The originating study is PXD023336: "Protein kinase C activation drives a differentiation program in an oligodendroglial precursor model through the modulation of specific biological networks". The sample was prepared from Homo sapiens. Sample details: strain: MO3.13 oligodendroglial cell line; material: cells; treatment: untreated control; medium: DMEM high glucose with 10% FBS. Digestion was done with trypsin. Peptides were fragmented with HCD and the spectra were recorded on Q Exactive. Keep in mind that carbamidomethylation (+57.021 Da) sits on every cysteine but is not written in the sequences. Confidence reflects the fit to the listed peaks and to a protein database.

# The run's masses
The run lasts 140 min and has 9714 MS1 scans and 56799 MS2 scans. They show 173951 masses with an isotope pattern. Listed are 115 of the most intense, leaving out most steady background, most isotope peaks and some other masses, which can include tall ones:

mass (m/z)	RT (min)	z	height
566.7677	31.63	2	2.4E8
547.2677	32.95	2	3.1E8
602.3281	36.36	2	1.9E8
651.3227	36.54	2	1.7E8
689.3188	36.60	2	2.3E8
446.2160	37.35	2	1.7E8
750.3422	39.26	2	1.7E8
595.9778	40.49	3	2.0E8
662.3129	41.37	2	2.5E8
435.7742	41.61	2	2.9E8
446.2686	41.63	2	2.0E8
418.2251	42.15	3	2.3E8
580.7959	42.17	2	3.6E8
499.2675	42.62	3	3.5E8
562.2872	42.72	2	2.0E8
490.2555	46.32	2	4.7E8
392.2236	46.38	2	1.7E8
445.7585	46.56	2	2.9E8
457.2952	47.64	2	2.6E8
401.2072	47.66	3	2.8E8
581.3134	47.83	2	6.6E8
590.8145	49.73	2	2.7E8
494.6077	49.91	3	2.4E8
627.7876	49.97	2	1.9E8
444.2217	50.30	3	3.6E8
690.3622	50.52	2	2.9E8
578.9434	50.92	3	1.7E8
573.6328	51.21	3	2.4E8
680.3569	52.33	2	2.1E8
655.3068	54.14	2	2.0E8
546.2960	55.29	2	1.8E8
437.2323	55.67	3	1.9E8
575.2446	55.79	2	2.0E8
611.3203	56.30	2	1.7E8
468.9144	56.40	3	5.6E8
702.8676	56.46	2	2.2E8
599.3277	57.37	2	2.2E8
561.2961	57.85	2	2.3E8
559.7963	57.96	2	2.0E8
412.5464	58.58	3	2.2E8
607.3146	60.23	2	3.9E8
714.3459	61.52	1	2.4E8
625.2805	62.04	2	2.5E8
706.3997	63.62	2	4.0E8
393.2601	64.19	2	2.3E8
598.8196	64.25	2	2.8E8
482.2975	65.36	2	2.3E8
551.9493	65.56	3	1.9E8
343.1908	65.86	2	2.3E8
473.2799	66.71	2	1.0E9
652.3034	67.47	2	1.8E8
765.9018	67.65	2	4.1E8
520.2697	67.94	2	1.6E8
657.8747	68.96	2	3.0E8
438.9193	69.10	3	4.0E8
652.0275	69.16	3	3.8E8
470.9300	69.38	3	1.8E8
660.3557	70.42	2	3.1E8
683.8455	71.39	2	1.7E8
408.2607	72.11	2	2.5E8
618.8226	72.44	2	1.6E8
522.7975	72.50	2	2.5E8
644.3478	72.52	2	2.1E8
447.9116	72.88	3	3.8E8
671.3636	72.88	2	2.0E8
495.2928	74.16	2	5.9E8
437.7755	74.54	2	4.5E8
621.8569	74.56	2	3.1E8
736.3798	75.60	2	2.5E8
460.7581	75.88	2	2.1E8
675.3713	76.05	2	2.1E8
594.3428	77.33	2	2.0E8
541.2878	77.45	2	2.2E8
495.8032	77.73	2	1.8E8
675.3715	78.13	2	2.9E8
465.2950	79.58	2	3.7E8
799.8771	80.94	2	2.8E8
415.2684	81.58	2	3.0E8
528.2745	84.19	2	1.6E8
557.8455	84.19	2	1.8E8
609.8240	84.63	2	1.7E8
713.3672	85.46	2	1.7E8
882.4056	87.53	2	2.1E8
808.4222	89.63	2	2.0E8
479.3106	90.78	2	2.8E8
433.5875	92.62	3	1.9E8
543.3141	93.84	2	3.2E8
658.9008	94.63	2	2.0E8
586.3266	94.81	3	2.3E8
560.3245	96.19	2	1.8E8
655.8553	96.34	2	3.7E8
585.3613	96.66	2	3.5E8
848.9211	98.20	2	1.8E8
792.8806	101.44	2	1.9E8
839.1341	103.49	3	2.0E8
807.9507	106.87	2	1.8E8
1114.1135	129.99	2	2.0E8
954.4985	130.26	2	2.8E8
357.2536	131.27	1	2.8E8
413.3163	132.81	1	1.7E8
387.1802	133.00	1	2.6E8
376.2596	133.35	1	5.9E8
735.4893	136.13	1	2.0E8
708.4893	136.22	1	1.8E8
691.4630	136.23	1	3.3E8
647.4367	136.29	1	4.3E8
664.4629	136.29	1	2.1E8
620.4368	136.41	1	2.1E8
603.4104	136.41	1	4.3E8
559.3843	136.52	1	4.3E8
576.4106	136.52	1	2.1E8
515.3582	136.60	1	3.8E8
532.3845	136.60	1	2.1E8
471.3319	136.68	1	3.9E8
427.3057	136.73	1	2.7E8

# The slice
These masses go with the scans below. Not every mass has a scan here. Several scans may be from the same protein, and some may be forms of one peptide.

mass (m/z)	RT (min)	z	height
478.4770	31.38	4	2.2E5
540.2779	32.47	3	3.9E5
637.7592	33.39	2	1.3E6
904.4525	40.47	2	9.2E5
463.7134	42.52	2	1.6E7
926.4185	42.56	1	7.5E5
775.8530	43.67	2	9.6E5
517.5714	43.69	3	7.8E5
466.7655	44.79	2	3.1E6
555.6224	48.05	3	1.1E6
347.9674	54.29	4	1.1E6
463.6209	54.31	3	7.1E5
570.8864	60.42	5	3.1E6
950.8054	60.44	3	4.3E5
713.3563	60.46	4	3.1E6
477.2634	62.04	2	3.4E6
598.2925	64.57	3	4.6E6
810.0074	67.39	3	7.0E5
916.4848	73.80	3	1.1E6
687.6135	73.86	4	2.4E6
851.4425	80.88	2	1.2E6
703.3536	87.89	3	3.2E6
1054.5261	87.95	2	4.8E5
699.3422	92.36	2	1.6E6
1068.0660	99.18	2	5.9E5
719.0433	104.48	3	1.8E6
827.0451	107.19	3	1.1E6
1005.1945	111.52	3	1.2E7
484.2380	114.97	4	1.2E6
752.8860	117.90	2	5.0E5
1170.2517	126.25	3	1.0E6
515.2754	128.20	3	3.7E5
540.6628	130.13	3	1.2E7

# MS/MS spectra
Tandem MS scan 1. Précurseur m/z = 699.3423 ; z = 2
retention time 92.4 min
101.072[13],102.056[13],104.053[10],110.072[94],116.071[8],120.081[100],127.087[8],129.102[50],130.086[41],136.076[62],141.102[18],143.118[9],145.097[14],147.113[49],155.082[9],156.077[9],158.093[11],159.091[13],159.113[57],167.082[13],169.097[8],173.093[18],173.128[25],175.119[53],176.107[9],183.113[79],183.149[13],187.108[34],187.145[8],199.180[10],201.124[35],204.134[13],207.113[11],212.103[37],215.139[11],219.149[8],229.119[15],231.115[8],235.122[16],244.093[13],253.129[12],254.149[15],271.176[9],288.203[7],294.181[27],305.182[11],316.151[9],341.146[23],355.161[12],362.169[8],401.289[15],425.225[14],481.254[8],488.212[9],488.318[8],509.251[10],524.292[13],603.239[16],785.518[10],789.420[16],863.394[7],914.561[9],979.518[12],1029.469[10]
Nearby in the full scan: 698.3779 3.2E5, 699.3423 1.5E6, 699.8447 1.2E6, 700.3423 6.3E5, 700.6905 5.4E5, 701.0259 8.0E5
What each peak is: 147.11 y1 | 294.18 y2 | 425.23 y3 | 524.29 y4 | 1029.47 y8 | 201.12 b2 | 129.10 y1-H2O | 130.09 y1-NH3 | 183.11 b2-H2O | 254.15 b3-H2O | 173.13 a2 | 341.15 internal-PNE | 362.17 internal-FDV | 488.21 internal-PNEF | 603.24 internal-PNEFD | 102.06 Imm-E | 104.05 Imm-M | 120.08 Imm-F
Best candidate: ISAPNEFDVMFK - 0.99
Protein: Cyclic GMP-AMP synthase (CGAS, Q8N884)

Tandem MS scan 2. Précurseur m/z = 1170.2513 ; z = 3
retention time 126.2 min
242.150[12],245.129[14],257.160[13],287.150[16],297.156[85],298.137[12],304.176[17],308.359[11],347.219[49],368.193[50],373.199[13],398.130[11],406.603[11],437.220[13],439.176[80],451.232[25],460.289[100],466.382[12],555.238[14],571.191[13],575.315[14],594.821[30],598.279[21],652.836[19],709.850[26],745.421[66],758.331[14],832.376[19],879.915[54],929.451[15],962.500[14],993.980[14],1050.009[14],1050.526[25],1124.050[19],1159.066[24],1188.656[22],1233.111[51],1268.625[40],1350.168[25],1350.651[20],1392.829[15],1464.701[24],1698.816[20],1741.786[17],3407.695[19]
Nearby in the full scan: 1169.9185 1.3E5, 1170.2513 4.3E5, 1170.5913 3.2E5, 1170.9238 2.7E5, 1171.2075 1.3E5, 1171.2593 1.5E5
What each peak is: 460.29 y4 | 575.32 y5 | 745.42 y7 | 594.82 y11 2+ | 709.85 y13 2+ | 879.92 y16 2+ | 929.45 y17 2+ | 993.98 y18 2+ | 1050.53 y19 2+ | 1124.05 y20 2+ | 1233.11 y22 2+ | 1268.63 y23 2+ | 1350.17 y24 2+ | 257.16 y2-NH3 | 1741.79 y16-NH3 | 297.16 internal-PAQ | 368.19 internal-PAQA | 437.22 internal-AFAF
Best candidate: VLPAQATEYAFAFIQ[+0.9840]VPQDDDARTDAVDSVVR - 0.90
Protein: Staphylococcal nuclease domain-containing protein 1 (SND1, Q7KZF4)

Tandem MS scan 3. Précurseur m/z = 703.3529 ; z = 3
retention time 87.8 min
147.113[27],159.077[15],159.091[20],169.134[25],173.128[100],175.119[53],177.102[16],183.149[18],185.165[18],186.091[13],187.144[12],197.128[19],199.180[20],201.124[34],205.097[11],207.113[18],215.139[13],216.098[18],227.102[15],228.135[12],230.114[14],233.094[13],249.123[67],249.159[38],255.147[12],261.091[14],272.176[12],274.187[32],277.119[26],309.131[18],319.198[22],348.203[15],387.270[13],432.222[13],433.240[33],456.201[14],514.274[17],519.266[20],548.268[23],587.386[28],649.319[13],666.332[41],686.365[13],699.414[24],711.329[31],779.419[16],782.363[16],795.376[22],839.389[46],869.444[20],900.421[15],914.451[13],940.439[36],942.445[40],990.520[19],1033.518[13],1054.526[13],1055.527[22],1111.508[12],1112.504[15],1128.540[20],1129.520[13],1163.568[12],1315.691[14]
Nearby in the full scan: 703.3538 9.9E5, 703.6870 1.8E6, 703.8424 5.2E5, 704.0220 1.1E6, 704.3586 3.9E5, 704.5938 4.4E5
What each peak is: 147.11 y1 | 319.20 y3 | 433.24 y4 | 548.27 y5 | 711.33 y6 | 782.36 y7 | 839.39 y8 | 940.44 y9 | 277.12 b2 | 795.38 b7 | 942.45 b8 | 1055.53 b9 | 201.12 y2-NH3 | 519.27 b9-H2O 2+ | 249.12 a2 | 914.45 a8 | 1054.53 p 2+ | 230.11 internal-TGA | 309.13 internal-HGN | 348.20 internal-PIH | 432.22 internal-GNFL | 456.20 internal-HGNF | 666.33 internal-PIHGNF
Best candidate: FEPIHGNFLLTGAYDNTAK - 0.99
Protein: U4/U6 small nuclear ribonucleoprotein Prp4 (PRPF4, O43172)

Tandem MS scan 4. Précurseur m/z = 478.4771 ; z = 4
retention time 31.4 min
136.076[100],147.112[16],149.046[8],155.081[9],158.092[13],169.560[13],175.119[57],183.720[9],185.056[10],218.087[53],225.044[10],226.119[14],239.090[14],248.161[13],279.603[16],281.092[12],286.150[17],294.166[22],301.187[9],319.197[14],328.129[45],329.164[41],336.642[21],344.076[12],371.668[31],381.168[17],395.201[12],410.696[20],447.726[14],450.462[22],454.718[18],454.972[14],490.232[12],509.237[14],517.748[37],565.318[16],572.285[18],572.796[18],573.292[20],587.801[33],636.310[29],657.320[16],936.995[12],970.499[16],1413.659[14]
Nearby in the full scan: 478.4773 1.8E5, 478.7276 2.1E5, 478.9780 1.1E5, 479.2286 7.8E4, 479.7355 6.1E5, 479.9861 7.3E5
What each peak is: 147.11 y1 | 248.16 y2 | 319.20 y3 | 294.17 b2 | 657.32 b5 | 329.16 b5 2+ | 410.70 b6 2+ | 517.75 b8 2+ | 301.19 y3-H2O | 136.08 Imm-Y
Best candidate: RHPEHYVDYTYMATK - 0.99
Protein: Zinc finger protein 462 (ZNF462, Q96JM2)

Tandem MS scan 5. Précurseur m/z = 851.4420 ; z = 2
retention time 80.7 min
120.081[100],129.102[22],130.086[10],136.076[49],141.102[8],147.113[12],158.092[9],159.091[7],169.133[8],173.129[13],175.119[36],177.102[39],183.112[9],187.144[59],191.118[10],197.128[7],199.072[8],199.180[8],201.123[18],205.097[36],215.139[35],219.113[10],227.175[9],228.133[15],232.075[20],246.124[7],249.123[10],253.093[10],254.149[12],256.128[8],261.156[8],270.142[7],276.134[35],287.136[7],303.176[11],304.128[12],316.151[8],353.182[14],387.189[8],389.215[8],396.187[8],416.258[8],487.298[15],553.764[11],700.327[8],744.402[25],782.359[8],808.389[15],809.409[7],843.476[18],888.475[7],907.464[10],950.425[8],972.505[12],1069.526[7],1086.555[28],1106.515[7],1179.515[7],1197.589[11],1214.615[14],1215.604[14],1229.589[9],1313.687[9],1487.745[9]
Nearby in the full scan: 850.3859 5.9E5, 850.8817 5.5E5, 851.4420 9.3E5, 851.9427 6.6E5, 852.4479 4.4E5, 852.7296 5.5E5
What each peak is: 175.12 y1 | 303.18 y2 | 416.26 y3 | 487.30 y4 | 744.40 y6 | 843.48 y7 | 972.51 y8 | 1214.62 y10 | 1313.69 y11 | 1487.75 y13 | 215.14 b2 | 1086.56 b10 | 1215.60 b11 | 158.09 y1-NH3 | 197.13 b2-H2O | 1069.53 b10-NH3 | 1197.59 b11-H2O | 187.14 a2
Best candidate: TLSSVQNEVQEALQR - 0.99
Protein: Nucleoprotein TPR (TPR, P12270)

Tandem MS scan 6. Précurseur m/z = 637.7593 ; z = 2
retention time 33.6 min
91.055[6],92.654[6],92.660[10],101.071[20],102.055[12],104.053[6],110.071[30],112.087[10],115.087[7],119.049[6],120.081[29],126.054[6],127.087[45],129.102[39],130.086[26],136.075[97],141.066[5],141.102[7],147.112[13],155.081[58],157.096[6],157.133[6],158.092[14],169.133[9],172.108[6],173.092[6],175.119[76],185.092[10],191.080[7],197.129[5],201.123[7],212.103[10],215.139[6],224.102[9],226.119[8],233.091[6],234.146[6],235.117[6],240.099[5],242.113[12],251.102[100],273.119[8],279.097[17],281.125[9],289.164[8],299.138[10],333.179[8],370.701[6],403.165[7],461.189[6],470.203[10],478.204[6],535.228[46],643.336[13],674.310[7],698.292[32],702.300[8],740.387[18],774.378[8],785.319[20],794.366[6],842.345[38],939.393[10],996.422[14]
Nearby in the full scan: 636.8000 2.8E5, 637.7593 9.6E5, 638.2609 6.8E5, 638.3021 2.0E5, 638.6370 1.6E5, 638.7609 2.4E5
What each peak is: 175.12 y1 | 478.20 y4 | 535.23 y5 | 698.29 y6 | 785.32 y7 | 842.35 y8 | 939.39 y9 | 470.20 y9 2+ | 996.42 y10 | 279.10 b2 | 158.09 y1-NH3 | 273.12 y2-NH3 | 251.10 a2 | 127.09 internal-GP-CO | 155.08 internal-GP | 212.10 internal-GPG | 224.10 internal-PGS-H2O | 242.11 internal-PGS | 104.05 Imm-M | 112.09 Imm-R-NH3 | 136.08 Imm-Y
Best candidate: DYGPGSYGGMDR - 0.99
Protein: DBIRD complex subunit ZNF326 (ZNF326, Q5BKZ1)

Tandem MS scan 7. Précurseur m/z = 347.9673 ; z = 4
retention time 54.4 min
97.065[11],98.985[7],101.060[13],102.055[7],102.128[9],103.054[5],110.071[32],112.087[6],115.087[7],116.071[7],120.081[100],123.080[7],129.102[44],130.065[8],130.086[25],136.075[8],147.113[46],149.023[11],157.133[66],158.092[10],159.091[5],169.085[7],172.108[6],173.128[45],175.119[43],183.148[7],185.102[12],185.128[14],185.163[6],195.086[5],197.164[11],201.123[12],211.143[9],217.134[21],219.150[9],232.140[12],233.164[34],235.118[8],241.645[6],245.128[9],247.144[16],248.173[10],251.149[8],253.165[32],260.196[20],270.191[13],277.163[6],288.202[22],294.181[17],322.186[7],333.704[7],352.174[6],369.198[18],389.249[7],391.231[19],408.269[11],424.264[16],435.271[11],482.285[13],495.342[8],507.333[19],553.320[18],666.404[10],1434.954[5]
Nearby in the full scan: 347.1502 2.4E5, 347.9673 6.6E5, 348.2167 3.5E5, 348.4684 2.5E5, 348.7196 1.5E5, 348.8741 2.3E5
What each peak is: 175.12 y1 | 232.14 y2 | 369.20 y3 | 185.10 y3 2+ | 482.29 y4 | 241.65 y4 2+ | 553.32 y5 | 277.16 y5 2+ | 666.40 y6 | 333.70 y6 2+ | 270.19 b2 | 424.26 b4 | 158.09 y1-NH3 | 352.17 y3-NH3 | 253.17 b2-NH3 | 322.19 internal-ALH | 435.27 internal-LALH | 110.07 Imm-H | 112.09 Imm-R-NH3
Best candidate: LRPGVSILALHGR - 0.99
Protein: Probable ATP-dependent RNA helicase DDX10 (DDX10, Q13206)

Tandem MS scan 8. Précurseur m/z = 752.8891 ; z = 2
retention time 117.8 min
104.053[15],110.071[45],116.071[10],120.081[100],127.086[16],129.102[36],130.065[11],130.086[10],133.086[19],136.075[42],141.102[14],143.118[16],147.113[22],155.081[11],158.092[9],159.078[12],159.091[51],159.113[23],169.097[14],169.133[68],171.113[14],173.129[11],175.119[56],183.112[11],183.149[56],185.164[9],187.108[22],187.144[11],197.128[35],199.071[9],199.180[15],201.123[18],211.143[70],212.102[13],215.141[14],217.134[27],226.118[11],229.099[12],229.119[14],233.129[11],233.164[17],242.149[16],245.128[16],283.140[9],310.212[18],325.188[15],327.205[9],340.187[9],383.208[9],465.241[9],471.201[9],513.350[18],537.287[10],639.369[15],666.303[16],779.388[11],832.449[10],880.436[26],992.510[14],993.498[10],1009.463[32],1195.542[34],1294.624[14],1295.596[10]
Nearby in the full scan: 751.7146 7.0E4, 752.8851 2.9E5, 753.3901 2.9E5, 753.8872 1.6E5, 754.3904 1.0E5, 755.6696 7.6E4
What each peak is: 175.12 y1 | 666.30 y5 | 779.39 y6 | 880.44 y7 | 1294.62 y10 | 211.14 b2 | 310.21 b3 | 158.09 y1-NH3 | 183.15 a2 | 383.21 internal-PVW | 104.05 Imm-M | 159.09 Imm-W
Best candidate: LPVWETIVCTMR - 0.99
Protein: AH receptor-interacting protein (AIP, O00170)

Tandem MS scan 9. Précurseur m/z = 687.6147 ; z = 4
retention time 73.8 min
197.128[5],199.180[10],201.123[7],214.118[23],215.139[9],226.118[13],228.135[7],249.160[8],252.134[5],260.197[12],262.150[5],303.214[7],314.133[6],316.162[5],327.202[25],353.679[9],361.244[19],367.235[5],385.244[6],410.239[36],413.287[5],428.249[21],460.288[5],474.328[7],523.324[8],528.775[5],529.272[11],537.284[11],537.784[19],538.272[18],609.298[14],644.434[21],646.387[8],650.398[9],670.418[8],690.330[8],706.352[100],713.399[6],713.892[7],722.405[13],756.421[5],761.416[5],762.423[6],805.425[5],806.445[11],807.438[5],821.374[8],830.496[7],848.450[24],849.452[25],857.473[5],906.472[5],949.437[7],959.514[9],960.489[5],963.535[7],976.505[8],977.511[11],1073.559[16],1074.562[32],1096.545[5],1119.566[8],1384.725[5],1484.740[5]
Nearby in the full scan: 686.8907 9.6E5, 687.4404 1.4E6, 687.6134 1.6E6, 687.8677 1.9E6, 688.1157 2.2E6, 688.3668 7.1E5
What each peak is: 538.27 y4 | 609.30 y5 | 706.35 y6 | 353.68 y6 2+ | 805.43 y7 | 906.47 y8 | 756.42 b7 | 722.41 b13 2+ | 806.45 b15 2+ | 713.40 b13-H2O 2+ | 713.89 b13-NH3 2+ | 762.42 b14-NH3 2+ | 848.45 b16-NH3 2+
Best candidate: KVNVTVDYIRPASPATETVPAFSER - 0.90
Protein: Staphylococcal nuclease domain-containing protein 1 (SND1, Q7KZF4)

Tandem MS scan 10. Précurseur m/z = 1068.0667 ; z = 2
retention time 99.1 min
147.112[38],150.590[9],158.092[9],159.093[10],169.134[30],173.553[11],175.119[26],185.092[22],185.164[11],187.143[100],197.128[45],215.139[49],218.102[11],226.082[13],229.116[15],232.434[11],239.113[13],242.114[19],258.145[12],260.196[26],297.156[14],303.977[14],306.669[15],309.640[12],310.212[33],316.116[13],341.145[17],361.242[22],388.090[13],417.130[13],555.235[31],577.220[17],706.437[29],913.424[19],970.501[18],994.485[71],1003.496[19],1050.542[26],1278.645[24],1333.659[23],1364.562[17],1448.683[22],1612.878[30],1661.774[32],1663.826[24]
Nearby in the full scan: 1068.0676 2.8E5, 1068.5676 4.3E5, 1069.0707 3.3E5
What each peak is: 147.11 y1 | 260.20 y2 | 361.24 y3 | 1278.65 y11 | 215.14 b2 | 994.49 b9 | 1333.66 b12 | 1661.77 b15 | 197.13 b2-H2O | 310.21 b3-H2O | 187.14 a2 | 229.12 internal-DI | 341.15 internal-PEN | 555.24 internal-PENVD
Best candidate: TILSNQTVDIPENVDITLK with a sodium ion in place of a proton (+21.982 Da); the site is not settled - 0.40
Protein: Large ribosomal subunit protein uL6 (RPL9, P32969), if the peptide is right

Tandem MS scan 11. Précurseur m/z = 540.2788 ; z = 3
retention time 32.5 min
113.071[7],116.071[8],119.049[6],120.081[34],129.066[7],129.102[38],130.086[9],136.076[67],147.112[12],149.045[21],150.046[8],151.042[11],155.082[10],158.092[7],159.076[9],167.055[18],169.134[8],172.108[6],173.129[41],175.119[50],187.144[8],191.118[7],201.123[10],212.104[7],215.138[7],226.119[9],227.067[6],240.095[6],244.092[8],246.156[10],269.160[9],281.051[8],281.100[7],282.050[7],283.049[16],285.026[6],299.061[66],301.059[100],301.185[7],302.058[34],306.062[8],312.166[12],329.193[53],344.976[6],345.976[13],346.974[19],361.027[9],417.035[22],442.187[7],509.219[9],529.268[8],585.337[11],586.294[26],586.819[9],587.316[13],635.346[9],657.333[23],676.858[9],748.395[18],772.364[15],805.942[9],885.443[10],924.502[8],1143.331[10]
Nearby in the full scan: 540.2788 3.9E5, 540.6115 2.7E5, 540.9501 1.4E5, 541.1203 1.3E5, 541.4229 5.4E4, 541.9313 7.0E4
What each peak is: 175.12 y1 | 329.19 y3 | 529.27 y5 | 586.29 y6 | 657.33 y7 | 772.36 y8 | 585.34 b7 | 748.40 b8 | 158.09 y1-NH3 | 312.17 y3-NH3 | 120.08 b3-H2O 2+ | 244.09 internal-DAG | 136.08 Imm-Y
Best candidate: KAGLSAGYVDAGAEPGR - 0.99
Protein: Lysophospholipid acyltransferase LPCAT4 (LPCAT4, Q643R3)

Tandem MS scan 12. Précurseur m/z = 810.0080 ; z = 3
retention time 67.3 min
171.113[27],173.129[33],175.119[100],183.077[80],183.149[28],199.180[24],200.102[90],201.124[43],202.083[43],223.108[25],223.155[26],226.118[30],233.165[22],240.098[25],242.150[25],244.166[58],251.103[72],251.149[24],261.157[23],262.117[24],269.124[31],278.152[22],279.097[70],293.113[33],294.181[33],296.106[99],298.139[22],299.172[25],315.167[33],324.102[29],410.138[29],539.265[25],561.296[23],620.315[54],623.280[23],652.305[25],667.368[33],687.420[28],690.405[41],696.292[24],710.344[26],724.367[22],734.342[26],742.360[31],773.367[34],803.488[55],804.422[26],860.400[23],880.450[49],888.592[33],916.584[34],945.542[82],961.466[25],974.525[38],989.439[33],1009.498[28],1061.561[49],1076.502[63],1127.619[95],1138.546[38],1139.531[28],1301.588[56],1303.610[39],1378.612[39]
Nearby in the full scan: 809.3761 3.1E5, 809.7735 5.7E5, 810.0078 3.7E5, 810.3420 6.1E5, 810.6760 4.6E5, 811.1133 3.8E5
What each peak is: 710.34 y5 | 880.45 y7 | 1009.50 y8 | 1138.55 y9 | 1301.59 y10 | 200.10 b2 | 183.08 b2-NH3
Best candidate: AQCYMDTEQYEEAVRDYEK - 0.90
Protein: DnaJ homolog subfamily C member 7 (DNAJC7, Q99615)

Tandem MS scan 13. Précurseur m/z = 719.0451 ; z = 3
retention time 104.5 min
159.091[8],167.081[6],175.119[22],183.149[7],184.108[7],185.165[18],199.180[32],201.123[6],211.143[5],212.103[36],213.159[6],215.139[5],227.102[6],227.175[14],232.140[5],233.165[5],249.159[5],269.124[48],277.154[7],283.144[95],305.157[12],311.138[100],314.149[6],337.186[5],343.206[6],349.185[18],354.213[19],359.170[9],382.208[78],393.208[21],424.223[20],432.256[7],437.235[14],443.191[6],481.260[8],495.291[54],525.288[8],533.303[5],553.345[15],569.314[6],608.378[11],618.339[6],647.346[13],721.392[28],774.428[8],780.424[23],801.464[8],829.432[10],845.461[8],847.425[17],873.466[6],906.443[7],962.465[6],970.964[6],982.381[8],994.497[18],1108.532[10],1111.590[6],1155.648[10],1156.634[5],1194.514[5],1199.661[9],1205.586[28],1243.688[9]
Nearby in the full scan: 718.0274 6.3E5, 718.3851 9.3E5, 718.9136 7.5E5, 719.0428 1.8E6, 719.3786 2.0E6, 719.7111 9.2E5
What each peak is: 175.12 y1 | 780.42 y7 | 424.22 b3 | 1205.59 b10 | 569.31 y5-NH3 | 382.21 y7-NH3 2+ | 233.17 a2
Best candidate: FIYVDVLPEEAVGHARPSR - 0.60
Protein: SAM and SH3 domain-containing protein 3 (SASH3, O75995), if the peptide is right

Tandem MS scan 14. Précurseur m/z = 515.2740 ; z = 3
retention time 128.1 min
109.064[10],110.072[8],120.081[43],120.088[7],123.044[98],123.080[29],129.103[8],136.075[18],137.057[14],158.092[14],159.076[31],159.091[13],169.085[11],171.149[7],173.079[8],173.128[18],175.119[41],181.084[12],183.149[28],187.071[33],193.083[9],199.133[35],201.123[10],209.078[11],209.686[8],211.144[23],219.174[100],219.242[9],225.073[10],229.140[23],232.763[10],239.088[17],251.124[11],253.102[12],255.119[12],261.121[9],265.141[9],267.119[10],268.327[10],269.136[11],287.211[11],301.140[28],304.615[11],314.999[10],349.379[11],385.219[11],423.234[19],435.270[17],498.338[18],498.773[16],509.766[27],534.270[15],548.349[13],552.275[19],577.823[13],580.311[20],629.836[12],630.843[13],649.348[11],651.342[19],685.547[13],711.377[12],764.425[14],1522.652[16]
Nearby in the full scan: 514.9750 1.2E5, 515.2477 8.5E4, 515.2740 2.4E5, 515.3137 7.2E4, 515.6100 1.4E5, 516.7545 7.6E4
What each peak is: no ion series assigned
Best candidate: unknown

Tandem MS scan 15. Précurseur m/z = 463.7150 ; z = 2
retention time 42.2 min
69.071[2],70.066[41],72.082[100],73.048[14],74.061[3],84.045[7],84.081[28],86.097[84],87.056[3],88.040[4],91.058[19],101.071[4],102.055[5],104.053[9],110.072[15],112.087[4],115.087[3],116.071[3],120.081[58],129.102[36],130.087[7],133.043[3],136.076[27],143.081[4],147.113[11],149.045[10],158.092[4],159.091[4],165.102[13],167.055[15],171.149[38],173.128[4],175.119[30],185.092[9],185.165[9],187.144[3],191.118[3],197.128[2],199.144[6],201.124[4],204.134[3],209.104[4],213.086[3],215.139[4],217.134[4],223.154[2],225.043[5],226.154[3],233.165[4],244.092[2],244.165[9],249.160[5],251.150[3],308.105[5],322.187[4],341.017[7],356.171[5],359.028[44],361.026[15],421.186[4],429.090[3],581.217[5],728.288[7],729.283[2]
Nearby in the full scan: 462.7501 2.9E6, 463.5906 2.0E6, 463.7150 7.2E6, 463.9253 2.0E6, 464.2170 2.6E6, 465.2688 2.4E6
What each peak is: 175.12 y1 | 421.19 y3 | 581.22 y4 | 728.29 y5 | 199.14 b2 | 158.09 y1-NH3 | 171.15 a2 | 72.08 Imm-V | 88.04 Imm-D | 104.05 Imm-M | 112.09 Imm-R-NH3 | 120.08 Imm-F | 133.04 Imm-C(cam)
Best candidate: VVFCMDR - 0.90
Protein: DnaJ homolog subfamily C member 7 (DNAJC7, Q99615)

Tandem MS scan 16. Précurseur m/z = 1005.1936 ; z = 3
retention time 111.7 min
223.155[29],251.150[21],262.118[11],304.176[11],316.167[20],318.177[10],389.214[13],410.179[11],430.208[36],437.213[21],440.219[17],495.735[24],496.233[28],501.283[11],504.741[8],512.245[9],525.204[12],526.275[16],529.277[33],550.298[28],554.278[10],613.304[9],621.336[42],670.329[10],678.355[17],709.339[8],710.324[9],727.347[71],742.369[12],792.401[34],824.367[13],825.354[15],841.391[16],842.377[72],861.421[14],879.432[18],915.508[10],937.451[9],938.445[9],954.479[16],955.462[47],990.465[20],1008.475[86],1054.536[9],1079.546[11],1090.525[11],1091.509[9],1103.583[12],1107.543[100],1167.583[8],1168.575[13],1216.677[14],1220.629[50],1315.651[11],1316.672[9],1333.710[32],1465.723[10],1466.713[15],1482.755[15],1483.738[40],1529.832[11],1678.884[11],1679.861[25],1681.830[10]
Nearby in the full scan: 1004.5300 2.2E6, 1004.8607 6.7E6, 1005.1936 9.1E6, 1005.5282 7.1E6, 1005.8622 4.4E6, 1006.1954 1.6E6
What each peak is: 792.40 y7 | 879.43 y8 | 440.22 y8 2+ | 1465.72 y13 | 861.42 y16 2+
Best candidate: KLELDILPLQEANAELSEKSGM[+15.9949]LQAEK - 0.55; alternatively KLELDILPLQEANAELSKESGM[+15.9949]LQAEK - 0.05
The peaks leave doubt about the order of one residue pair.
Protein: Nucleoprotein TPR (TPR, P12270), if the peptide is right

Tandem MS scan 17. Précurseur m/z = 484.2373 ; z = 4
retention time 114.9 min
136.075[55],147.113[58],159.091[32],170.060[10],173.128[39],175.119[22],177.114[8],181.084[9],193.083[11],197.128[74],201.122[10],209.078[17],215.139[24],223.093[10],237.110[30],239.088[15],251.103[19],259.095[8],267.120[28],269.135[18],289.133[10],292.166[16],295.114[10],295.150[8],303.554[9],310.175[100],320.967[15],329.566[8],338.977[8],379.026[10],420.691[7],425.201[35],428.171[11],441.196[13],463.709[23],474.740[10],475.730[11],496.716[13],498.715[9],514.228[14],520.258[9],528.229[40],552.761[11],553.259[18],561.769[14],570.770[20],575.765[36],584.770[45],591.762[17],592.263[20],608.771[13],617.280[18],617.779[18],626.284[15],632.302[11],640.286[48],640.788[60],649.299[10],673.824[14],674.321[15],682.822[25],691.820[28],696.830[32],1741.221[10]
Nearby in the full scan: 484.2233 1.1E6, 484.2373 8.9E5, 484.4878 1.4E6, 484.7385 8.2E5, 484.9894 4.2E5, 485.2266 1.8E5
What each peak is: 147.11 y1 | 310.18 y2 | 425.20 y3 | 584.77 b9 2+ | 292.17 y2-H2O | 575.77 b9-H2O 2+ | 640.29 b10-H2O 2+ | 696.83 b11-H2O 2+ | 136.08 Imm-Y | 159.09 Imm-W | 640.79 b10-H2O 2+ M+1
Best candidate: EISLWFKPEELVDYK with a calcium ion in place of two protons (+37.947 Da) (unlocalised) - 0.40
Protein: Isoform 3 of Nucleoside diphosphate kinase B (NME2, P22392-2) (or a close relative), if the peptide is right

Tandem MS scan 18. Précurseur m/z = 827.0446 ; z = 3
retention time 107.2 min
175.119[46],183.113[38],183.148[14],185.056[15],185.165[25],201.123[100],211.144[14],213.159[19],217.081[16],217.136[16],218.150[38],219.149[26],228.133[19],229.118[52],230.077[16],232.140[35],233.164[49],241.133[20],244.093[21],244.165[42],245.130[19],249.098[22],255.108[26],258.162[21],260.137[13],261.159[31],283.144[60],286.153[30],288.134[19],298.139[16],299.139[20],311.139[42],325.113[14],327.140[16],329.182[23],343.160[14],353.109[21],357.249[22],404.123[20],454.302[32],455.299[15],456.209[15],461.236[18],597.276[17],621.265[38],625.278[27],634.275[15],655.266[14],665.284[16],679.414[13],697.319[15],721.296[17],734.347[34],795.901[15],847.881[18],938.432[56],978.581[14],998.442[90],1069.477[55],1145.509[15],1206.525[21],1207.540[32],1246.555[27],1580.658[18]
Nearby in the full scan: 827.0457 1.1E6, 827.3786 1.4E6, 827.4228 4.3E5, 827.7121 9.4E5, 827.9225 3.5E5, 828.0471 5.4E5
What each peak is: 218.15 y2 | 461.24 y4 | 621.27 y5 | 311.14 y5 2+ | 734.35 y6 | 938.43 y8 | 1069.48 y9 | 1206.53 y10 | 1580.66 y13 | 229.12 b2 | 343.16 b3 | 1145.51 b10 | 329.18 y3-H2O | 697.32 b12-NH3 2+ | 201.12 a2 | 404.12 internal-CNE
Best candidate: LDNGTWVLMDQHMGFLCNEAK - 0.99
Protein: DNA dC->dU-editing enzyme APOBEC-3B (APOBEC3B, Q9UH17)

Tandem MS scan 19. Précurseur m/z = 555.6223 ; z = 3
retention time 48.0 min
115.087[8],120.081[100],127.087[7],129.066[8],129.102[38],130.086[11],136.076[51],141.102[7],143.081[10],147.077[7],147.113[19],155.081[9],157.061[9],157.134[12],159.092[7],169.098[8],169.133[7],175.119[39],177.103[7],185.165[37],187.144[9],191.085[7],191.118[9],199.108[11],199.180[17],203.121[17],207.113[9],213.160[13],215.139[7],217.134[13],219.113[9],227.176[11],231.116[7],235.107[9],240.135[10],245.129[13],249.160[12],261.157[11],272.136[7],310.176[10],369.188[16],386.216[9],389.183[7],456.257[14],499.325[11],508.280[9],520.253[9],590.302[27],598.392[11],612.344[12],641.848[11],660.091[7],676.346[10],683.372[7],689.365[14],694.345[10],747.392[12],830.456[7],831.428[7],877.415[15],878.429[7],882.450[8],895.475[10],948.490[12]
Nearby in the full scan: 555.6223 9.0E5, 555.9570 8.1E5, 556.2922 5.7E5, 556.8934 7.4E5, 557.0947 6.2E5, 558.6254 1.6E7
What each peak is: 175.12 y1 | 386.22 y3 | 590.30 y5 | 689.37 y6 | 245.13 b5 2+ | 877.42 b8 | 272.14 y2-NH3 | 369.19 y3-NH3 | 157.06 b2-H2O | 147.08 a2 | 389.18 internal-PYQ | 120.08 Imm-F | 136.08 Imm-Y
Best candidate: SSASRPYQVVGFPNR - 0.90
Protein: Cell adhesion molecule-related/down-regulated by oncogenes (CDON, Q4KMG0)

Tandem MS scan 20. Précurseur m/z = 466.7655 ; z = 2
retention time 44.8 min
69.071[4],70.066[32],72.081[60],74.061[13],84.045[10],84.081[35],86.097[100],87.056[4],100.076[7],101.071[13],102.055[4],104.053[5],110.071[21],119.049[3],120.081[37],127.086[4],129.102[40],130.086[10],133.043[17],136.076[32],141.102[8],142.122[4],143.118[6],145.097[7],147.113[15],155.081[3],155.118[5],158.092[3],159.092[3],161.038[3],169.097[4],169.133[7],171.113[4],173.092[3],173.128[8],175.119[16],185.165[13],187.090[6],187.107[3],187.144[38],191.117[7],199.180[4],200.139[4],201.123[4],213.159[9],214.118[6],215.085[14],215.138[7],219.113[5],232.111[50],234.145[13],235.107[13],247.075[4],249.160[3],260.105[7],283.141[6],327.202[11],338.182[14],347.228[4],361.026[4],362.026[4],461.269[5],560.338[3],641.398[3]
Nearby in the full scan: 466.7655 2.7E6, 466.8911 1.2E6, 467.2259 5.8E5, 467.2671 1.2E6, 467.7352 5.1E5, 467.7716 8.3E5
What each peak is: 147.11 y1 | 234.15 y2 | 347.23 y3 | 461.27 y4 | 560.34 y5 | 260.11 b2 | 129.10 y1-H2O | 130.09 y1-NH3 | 133.04 a1 | 232.11 a2 | 327.20 internal-LVN | 72.08 Imm-V | 84.08 Imm-K-NH3 | 86.10 Imm-L/I | 87.06 Imm-N
Best candidate: CVLVNLSK - 0.99
Protein: NudC domain-containing protein 3 (NUDCD3, Q8IVD9)

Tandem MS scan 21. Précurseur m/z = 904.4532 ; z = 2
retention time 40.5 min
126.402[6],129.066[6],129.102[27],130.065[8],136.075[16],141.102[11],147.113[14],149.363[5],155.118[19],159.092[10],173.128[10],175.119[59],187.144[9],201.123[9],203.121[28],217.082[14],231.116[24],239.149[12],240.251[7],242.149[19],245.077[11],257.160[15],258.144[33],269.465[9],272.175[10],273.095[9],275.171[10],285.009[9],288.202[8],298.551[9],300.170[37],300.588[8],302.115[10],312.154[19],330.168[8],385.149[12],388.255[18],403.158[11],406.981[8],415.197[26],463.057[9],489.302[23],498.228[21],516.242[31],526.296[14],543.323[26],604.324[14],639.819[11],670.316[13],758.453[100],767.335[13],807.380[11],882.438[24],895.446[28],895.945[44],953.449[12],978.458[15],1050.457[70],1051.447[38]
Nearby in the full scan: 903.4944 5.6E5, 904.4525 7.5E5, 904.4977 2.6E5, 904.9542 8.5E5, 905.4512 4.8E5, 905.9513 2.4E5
What each peak is: 175.12 y1 | 288.20 y2 | 543.32 y5 | 758.45 y7 | 895.45 y8 | 639.82 y12 2+ | 231.12 b2 | 1050.46 b10 | 526.30 y5-NH3 | 203.12 a2 | 895.95 p-NH3 2+
Best candidate: VMLGETNPADSKPGTIR plus a sodium ion in place of a proton (+21.982 Da), site not determined - 0.40
Protein: Isoform 3 of Nucleoside diphosphate kinase B (NME2, P22392-2) (or a close relative), if the peptide is right

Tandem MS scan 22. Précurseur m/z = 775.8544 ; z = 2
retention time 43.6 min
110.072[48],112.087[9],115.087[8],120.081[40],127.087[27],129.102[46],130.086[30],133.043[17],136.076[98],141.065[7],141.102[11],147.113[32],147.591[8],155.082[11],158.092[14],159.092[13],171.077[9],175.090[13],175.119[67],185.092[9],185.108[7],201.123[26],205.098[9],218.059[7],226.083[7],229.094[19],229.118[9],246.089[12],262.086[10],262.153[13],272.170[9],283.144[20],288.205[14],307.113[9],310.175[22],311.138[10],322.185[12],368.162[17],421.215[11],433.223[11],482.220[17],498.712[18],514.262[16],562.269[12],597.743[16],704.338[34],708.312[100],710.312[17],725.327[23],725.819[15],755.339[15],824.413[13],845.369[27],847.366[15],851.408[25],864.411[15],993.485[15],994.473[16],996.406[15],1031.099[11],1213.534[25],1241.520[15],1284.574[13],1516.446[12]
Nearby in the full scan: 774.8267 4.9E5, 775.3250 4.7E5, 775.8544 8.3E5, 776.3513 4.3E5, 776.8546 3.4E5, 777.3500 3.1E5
What each peak is: 147.11 y1 | 310.18 y2 | 847.37 y6 | 433.22 b3 | 562.27 b4 | 704.34 b6 | 851.41 b7 | 1241.52 b10 | 129.10 y1-H2O | 130.09 y1-NH3 | 421.22 y3-H2O | 1213.53 a10 | 112.09 Imm-R-NH3 | 120.08 Imm-F | 133.04 Imm-C(cam) | 136.08 Imm-Y
Best candidate: RFEEAAFTCEYK - 0.99
Protein: DNA ligase 1 (LIG1, P18858)

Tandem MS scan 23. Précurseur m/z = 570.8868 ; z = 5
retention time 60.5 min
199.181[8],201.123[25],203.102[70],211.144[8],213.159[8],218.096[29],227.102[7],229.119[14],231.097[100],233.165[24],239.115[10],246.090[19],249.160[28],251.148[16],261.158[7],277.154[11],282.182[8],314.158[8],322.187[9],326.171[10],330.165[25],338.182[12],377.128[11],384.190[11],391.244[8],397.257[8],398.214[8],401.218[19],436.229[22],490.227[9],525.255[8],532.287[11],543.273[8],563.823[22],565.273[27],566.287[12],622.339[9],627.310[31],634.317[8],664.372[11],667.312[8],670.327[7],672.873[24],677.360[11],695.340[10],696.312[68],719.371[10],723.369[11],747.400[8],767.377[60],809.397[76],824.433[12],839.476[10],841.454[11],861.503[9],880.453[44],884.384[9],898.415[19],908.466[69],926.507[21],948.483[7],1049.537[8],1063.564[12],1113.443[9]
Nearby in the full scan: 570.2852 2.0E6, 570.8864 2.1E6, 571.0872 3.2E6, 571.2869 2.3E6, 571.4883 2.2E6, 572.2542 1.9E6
What each peak is: 397.26 y3 | 839.48 y7 | 926.51 y8 | 1063.56 y9 | 532.29 y9 2+ | 672.87 y12 2+ | 229.12 b2 | 330.17 b3 | 1113.44 b10-H2O | 201.12 a2
Best candidate: VETVHCSACSVYIPALHSSVQQHLK - 0.90
Protein: DBIRD complex subunit ZNF326 (ZNF326, Q5BKZ1)

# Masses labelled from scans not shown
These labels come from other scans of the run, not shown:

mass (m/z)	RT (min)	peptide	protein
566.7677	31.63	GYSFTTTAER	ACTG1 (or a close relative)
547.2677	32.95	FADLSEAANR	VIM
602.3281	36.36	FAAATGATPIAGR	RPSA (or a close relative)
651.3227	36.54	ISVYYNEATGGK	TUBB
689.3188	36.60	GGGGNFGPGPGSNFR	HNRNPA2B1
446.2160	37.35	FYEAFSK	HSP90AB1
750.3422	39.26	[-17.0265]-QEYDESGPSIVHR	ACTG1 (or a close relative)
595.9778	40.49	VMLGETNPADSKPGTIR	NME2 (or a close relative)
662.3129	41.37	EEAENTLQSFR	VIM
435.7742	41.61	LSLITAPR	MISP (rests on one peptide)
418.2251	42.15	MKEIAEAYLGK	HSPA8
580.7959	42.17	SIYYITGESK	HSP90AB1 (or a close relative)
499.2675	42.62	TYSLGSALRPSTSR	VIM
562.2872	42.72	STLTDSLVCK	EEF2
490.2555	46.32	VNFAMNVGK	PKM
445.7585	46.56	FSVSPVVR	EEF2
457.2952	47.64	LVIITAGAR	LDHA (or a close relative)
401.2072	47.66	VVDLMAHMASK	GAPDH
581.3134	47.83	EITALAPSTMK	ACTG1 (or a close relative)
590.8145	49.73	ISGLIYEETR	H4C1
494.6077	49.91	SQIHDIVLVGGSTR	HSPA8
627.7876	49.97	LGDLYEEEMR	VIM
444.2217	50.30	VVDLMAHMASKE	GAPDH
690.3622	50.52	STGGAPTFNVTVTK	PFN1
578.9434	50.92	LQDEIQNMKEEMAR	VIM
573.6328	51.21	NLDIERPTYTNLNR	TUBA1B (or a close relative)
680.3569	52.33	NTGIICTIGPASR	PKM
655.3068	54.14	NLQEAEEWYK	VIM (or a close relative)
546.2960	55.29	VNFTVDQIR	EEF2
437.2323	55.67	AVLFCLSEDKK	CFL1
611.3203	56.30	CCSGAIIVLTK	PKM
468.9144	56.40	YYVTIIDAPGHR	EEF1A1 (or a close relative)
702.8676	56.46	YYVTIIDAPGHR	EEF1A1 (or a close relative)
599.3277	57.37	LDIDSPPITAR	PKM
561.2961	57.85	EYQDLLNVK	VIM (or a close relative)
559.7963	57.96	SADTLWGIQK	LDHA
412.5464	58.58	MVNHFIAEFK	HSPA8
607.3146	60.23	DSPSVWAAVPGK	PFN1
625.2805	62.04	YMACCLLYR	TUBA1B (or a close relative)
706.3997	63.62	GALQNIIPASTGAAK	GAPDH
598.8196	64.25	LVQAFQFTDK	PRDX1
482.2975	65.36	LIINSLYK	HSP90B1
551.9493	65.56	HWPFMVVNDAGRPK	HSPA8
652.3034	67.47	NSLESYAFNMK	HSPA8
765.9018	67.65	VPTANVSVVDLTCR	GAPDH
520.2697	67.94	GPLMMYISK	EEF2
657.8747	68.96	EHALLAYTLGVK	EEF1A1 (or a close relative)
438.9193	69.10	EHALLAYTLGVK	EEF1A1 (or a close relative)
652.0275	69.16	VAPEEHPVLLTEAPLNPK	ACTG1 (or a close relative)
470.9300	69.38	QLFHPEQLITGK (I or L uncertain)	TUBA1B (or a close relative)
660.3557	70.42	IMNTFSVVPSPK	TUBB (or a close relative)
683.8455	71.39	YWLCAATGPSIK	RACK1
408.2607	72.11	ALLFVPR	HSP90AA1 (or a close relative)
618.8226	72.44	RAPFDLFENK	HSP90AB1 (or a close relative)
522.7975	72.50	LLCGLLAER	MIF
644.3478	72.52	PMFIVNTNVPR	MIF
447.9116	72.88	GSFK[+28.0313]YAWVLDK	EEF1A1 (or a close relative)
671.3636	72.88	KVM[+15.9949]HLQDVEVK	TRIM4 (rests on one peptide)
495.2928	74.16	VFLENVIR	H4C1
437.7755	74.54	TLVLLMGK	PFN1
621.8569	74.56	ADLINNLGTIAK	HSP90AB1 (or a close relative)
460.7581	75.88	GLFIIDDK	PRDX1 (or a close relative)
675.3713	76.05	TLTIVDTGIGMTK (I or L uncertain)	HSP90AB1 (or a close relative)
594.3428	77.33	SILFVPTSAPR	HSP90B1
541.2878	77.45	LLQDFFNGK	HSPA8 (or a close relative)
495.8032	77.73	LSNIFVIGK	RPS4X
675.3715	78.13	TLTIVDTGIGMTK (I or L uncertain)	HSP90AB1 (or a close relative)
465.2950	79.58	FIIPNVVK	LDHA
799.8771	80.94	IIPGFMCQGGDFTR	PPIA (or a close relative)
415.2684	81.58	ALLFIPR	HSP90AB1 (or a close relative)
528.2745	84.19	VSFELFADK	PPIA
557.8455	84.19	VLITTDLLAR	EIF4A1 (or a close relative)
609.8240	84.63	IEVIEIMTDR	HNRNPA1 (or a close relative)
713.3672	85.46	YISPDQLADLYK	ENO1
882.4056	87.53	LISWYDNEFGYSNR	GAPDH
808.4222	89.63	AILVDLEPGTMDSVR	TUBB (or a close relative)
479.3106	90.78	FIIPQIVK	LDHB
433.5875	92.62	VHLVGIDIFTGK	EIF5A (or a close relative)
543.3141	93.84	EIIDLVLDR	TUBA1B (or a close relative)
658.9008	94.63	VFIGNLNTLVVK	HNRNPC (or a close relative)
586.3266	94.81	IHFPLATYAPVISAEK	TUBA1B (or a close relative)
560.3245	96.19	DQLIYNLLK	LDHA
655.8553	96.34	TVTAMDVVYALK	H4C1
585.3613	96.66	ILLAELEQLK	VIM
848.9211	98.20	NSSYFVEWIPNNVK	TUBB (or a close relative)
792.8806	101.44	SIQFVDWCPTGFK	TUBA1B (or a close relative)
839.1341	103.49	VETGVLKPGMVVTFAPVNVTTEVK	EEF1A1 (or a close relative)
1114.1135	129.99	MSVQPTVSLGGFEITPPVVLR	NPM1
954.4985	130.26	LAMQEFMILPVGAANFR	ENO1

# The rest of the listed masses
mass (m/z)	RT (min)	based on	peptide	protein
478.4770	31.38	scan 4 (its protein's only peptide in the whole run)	RHPEHYVDYTYMATK	ZNF462 (rests on one peptide)
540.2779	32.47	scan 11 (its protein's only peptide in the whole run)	KAGLSAGYVDAGAEPGR	LPCAT4 (rests on one peptide)
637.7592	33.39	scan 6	DYGPGSYGGMDR	ZNF326
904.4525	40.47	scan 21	VMLGETNPADSKPGTIR with a sodium ion in place of a proton (+21.982 Da); the site is not settled (only a guess)	NME2 (or a close relative), if the peptide is right
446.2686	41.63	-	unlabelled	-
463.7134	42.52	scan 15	VVFCMDR	DNAJC7
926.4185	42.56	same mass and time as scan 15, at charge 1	VVFCMDR	DNAJC7
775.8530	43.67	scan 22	RFEEAAFTCEYK	LIG1
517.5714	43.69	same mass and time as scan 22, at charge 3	RFEEAAFTCEYK	LIG1
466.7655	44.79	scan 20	CVLVNLSK	NUDCD3
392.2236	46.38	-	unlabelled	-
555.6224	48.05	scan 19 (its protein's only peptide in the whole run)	SSASRPYQVVGFPNR	CDON (rests on one peptide)
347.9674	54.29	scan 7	LRPGVSILALHGR	DDX10
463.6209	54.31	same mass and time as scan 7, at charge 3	LRPGVSILALHGR	DDX10
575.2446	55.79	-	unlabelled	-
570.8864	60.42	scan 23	VETVHCSACSVYIPALHSSVQQHLK	ZNF326
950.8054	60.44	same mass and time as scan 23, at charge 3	VETVHCSACSVYIPALHSSVQQHLK	ZNF326
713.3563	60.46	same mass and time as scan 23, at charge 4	VETVHCSACSVYIPALHSSVQQHLK	ZNF326
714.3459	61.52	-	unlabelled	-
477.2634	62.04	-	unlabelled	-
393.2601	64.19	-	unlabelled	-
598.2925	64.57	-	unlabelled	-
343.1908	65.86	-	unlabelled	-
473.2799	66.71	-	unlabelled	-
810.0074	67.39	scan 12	AQCYMDTEQYEEAVRDYEK	DNAJC7
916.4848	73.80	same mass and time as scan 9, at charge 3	KVNVTVDYIRPASPATETVPAFSER	SND1
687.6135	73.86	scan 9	KVNVTVDYIRPASPATETVPAFSER	SND1
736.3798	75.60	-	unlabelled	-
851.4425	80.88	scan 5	TLSSVQNEVQEALQR	TPR
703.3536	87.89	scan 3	FEPIHGNFLLTGAYDNTAK	PRPF4
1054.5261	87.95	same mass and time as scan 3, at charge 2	FEPIHGNFLLTGAYDNTAK	PRPF4
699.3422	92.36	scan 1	ISAPNEFDVMFK	CGAS
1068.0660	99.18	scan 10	TILSNQTVDIPENVDITLK, carrying a sodium ion in place of a proton (+21.982 Da) at an undetermined site (only a guess)	RPL9, if the peptide is right
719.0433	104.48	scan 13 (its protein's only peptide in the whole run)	FIYVDVLPEEAVGHARPSR (uncertain)	SASH3, if the peptide is right (rests on one peptide)
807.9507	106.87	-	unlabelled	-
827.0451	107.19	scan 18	LDNGTWVLMDQHMGFLCNEAK	APOBEC3B
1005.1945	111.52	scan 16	KLELDILPLQEANAELSEKSGM[+15.9949]LQAEK (uncertain)	TPR, if the peptide is right
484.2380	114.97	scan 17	EISLWFKPEELVDYK plus a calcium ion in place of two protons (+37.947 Da), site not determined (only a guess)	NME2 (or a close relative), if the peptide is right
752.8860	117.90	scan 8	LPVWETIVCTMR	AIP
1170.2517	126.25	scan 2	VLPAQATEYAFAFIQ[+0.9840]VPQDDDARTDAVDSVVR	SND1
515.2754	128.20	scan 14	unlabelled	-
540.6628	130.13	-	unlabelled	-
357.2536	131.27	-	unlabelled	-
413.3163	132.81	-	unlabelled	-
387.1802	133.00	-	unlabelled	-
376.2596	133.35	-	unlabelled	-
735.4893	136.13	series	likely an ethoxylated polymer, in a series 44.026 Da apart in neutral mass	-
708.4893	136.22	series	likely an ethoxylated polymer, in a series 44.026 Da apart in neutral mass	-
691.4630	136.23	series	likely an ethoxylated polymer, in a series 44.026 Da apart in neutral mass	-
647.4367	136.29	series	likely an ethoxylated polymer, in a series 44.026 Da apart in neutral mass	-
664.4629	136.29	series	likely an ethoxylated polymer, in a series 44.026 Da apart in neutral mass	-
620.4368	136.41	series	likely an ethoxylated polymer, in a series 44.026 Da apart in neutral mass	-
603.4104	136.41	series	likely an ethoxylated polymer, in a series 44.026 Da apart in neutral mass	-
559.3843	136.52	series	likely an ethoxylated polymer, in a series 44.026 Da apart in neutral mass	-
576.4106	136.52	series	likely an ethoxylated polymer, in a series 44.026 Da apart in neutral mass	-
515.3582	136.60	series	likely an ethoxylated polymer, in a series 44.026 Da apart in neutral mass	-
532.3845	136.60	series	likely an ethoxylated polymer, in a series 44.026 Da apart in neutral mass	-
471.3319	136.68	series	likely an ethoxylated polymer, in a series 44.026 Da apart in neutral mass	-
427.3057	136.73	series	likely an ethoxylated polymer, in a series 44.026 Da apart in neutral mass	-

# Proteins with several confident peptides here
- Scans 2 and 9: 2 peptides of Staphylococcal nuclease domain-containing protein 1 (SND1, Q7KZF4). These scans cover residues 414-438 and 788-819 of its 910 residues.
- Scans 6 and 23: 2 peptides of DBIRD complex subunit ZNF326 (ZNF326, Q5BKZ1). These scans cover residues 25-36 and 402-426 of its 582 residues.
- Scans 12 and 15: 2 peptides of DnaJ homolog subfamily C member 7 (DNAJC7, Q99615). These scans cover residues 161-167 and 335-353 of its 494 residues.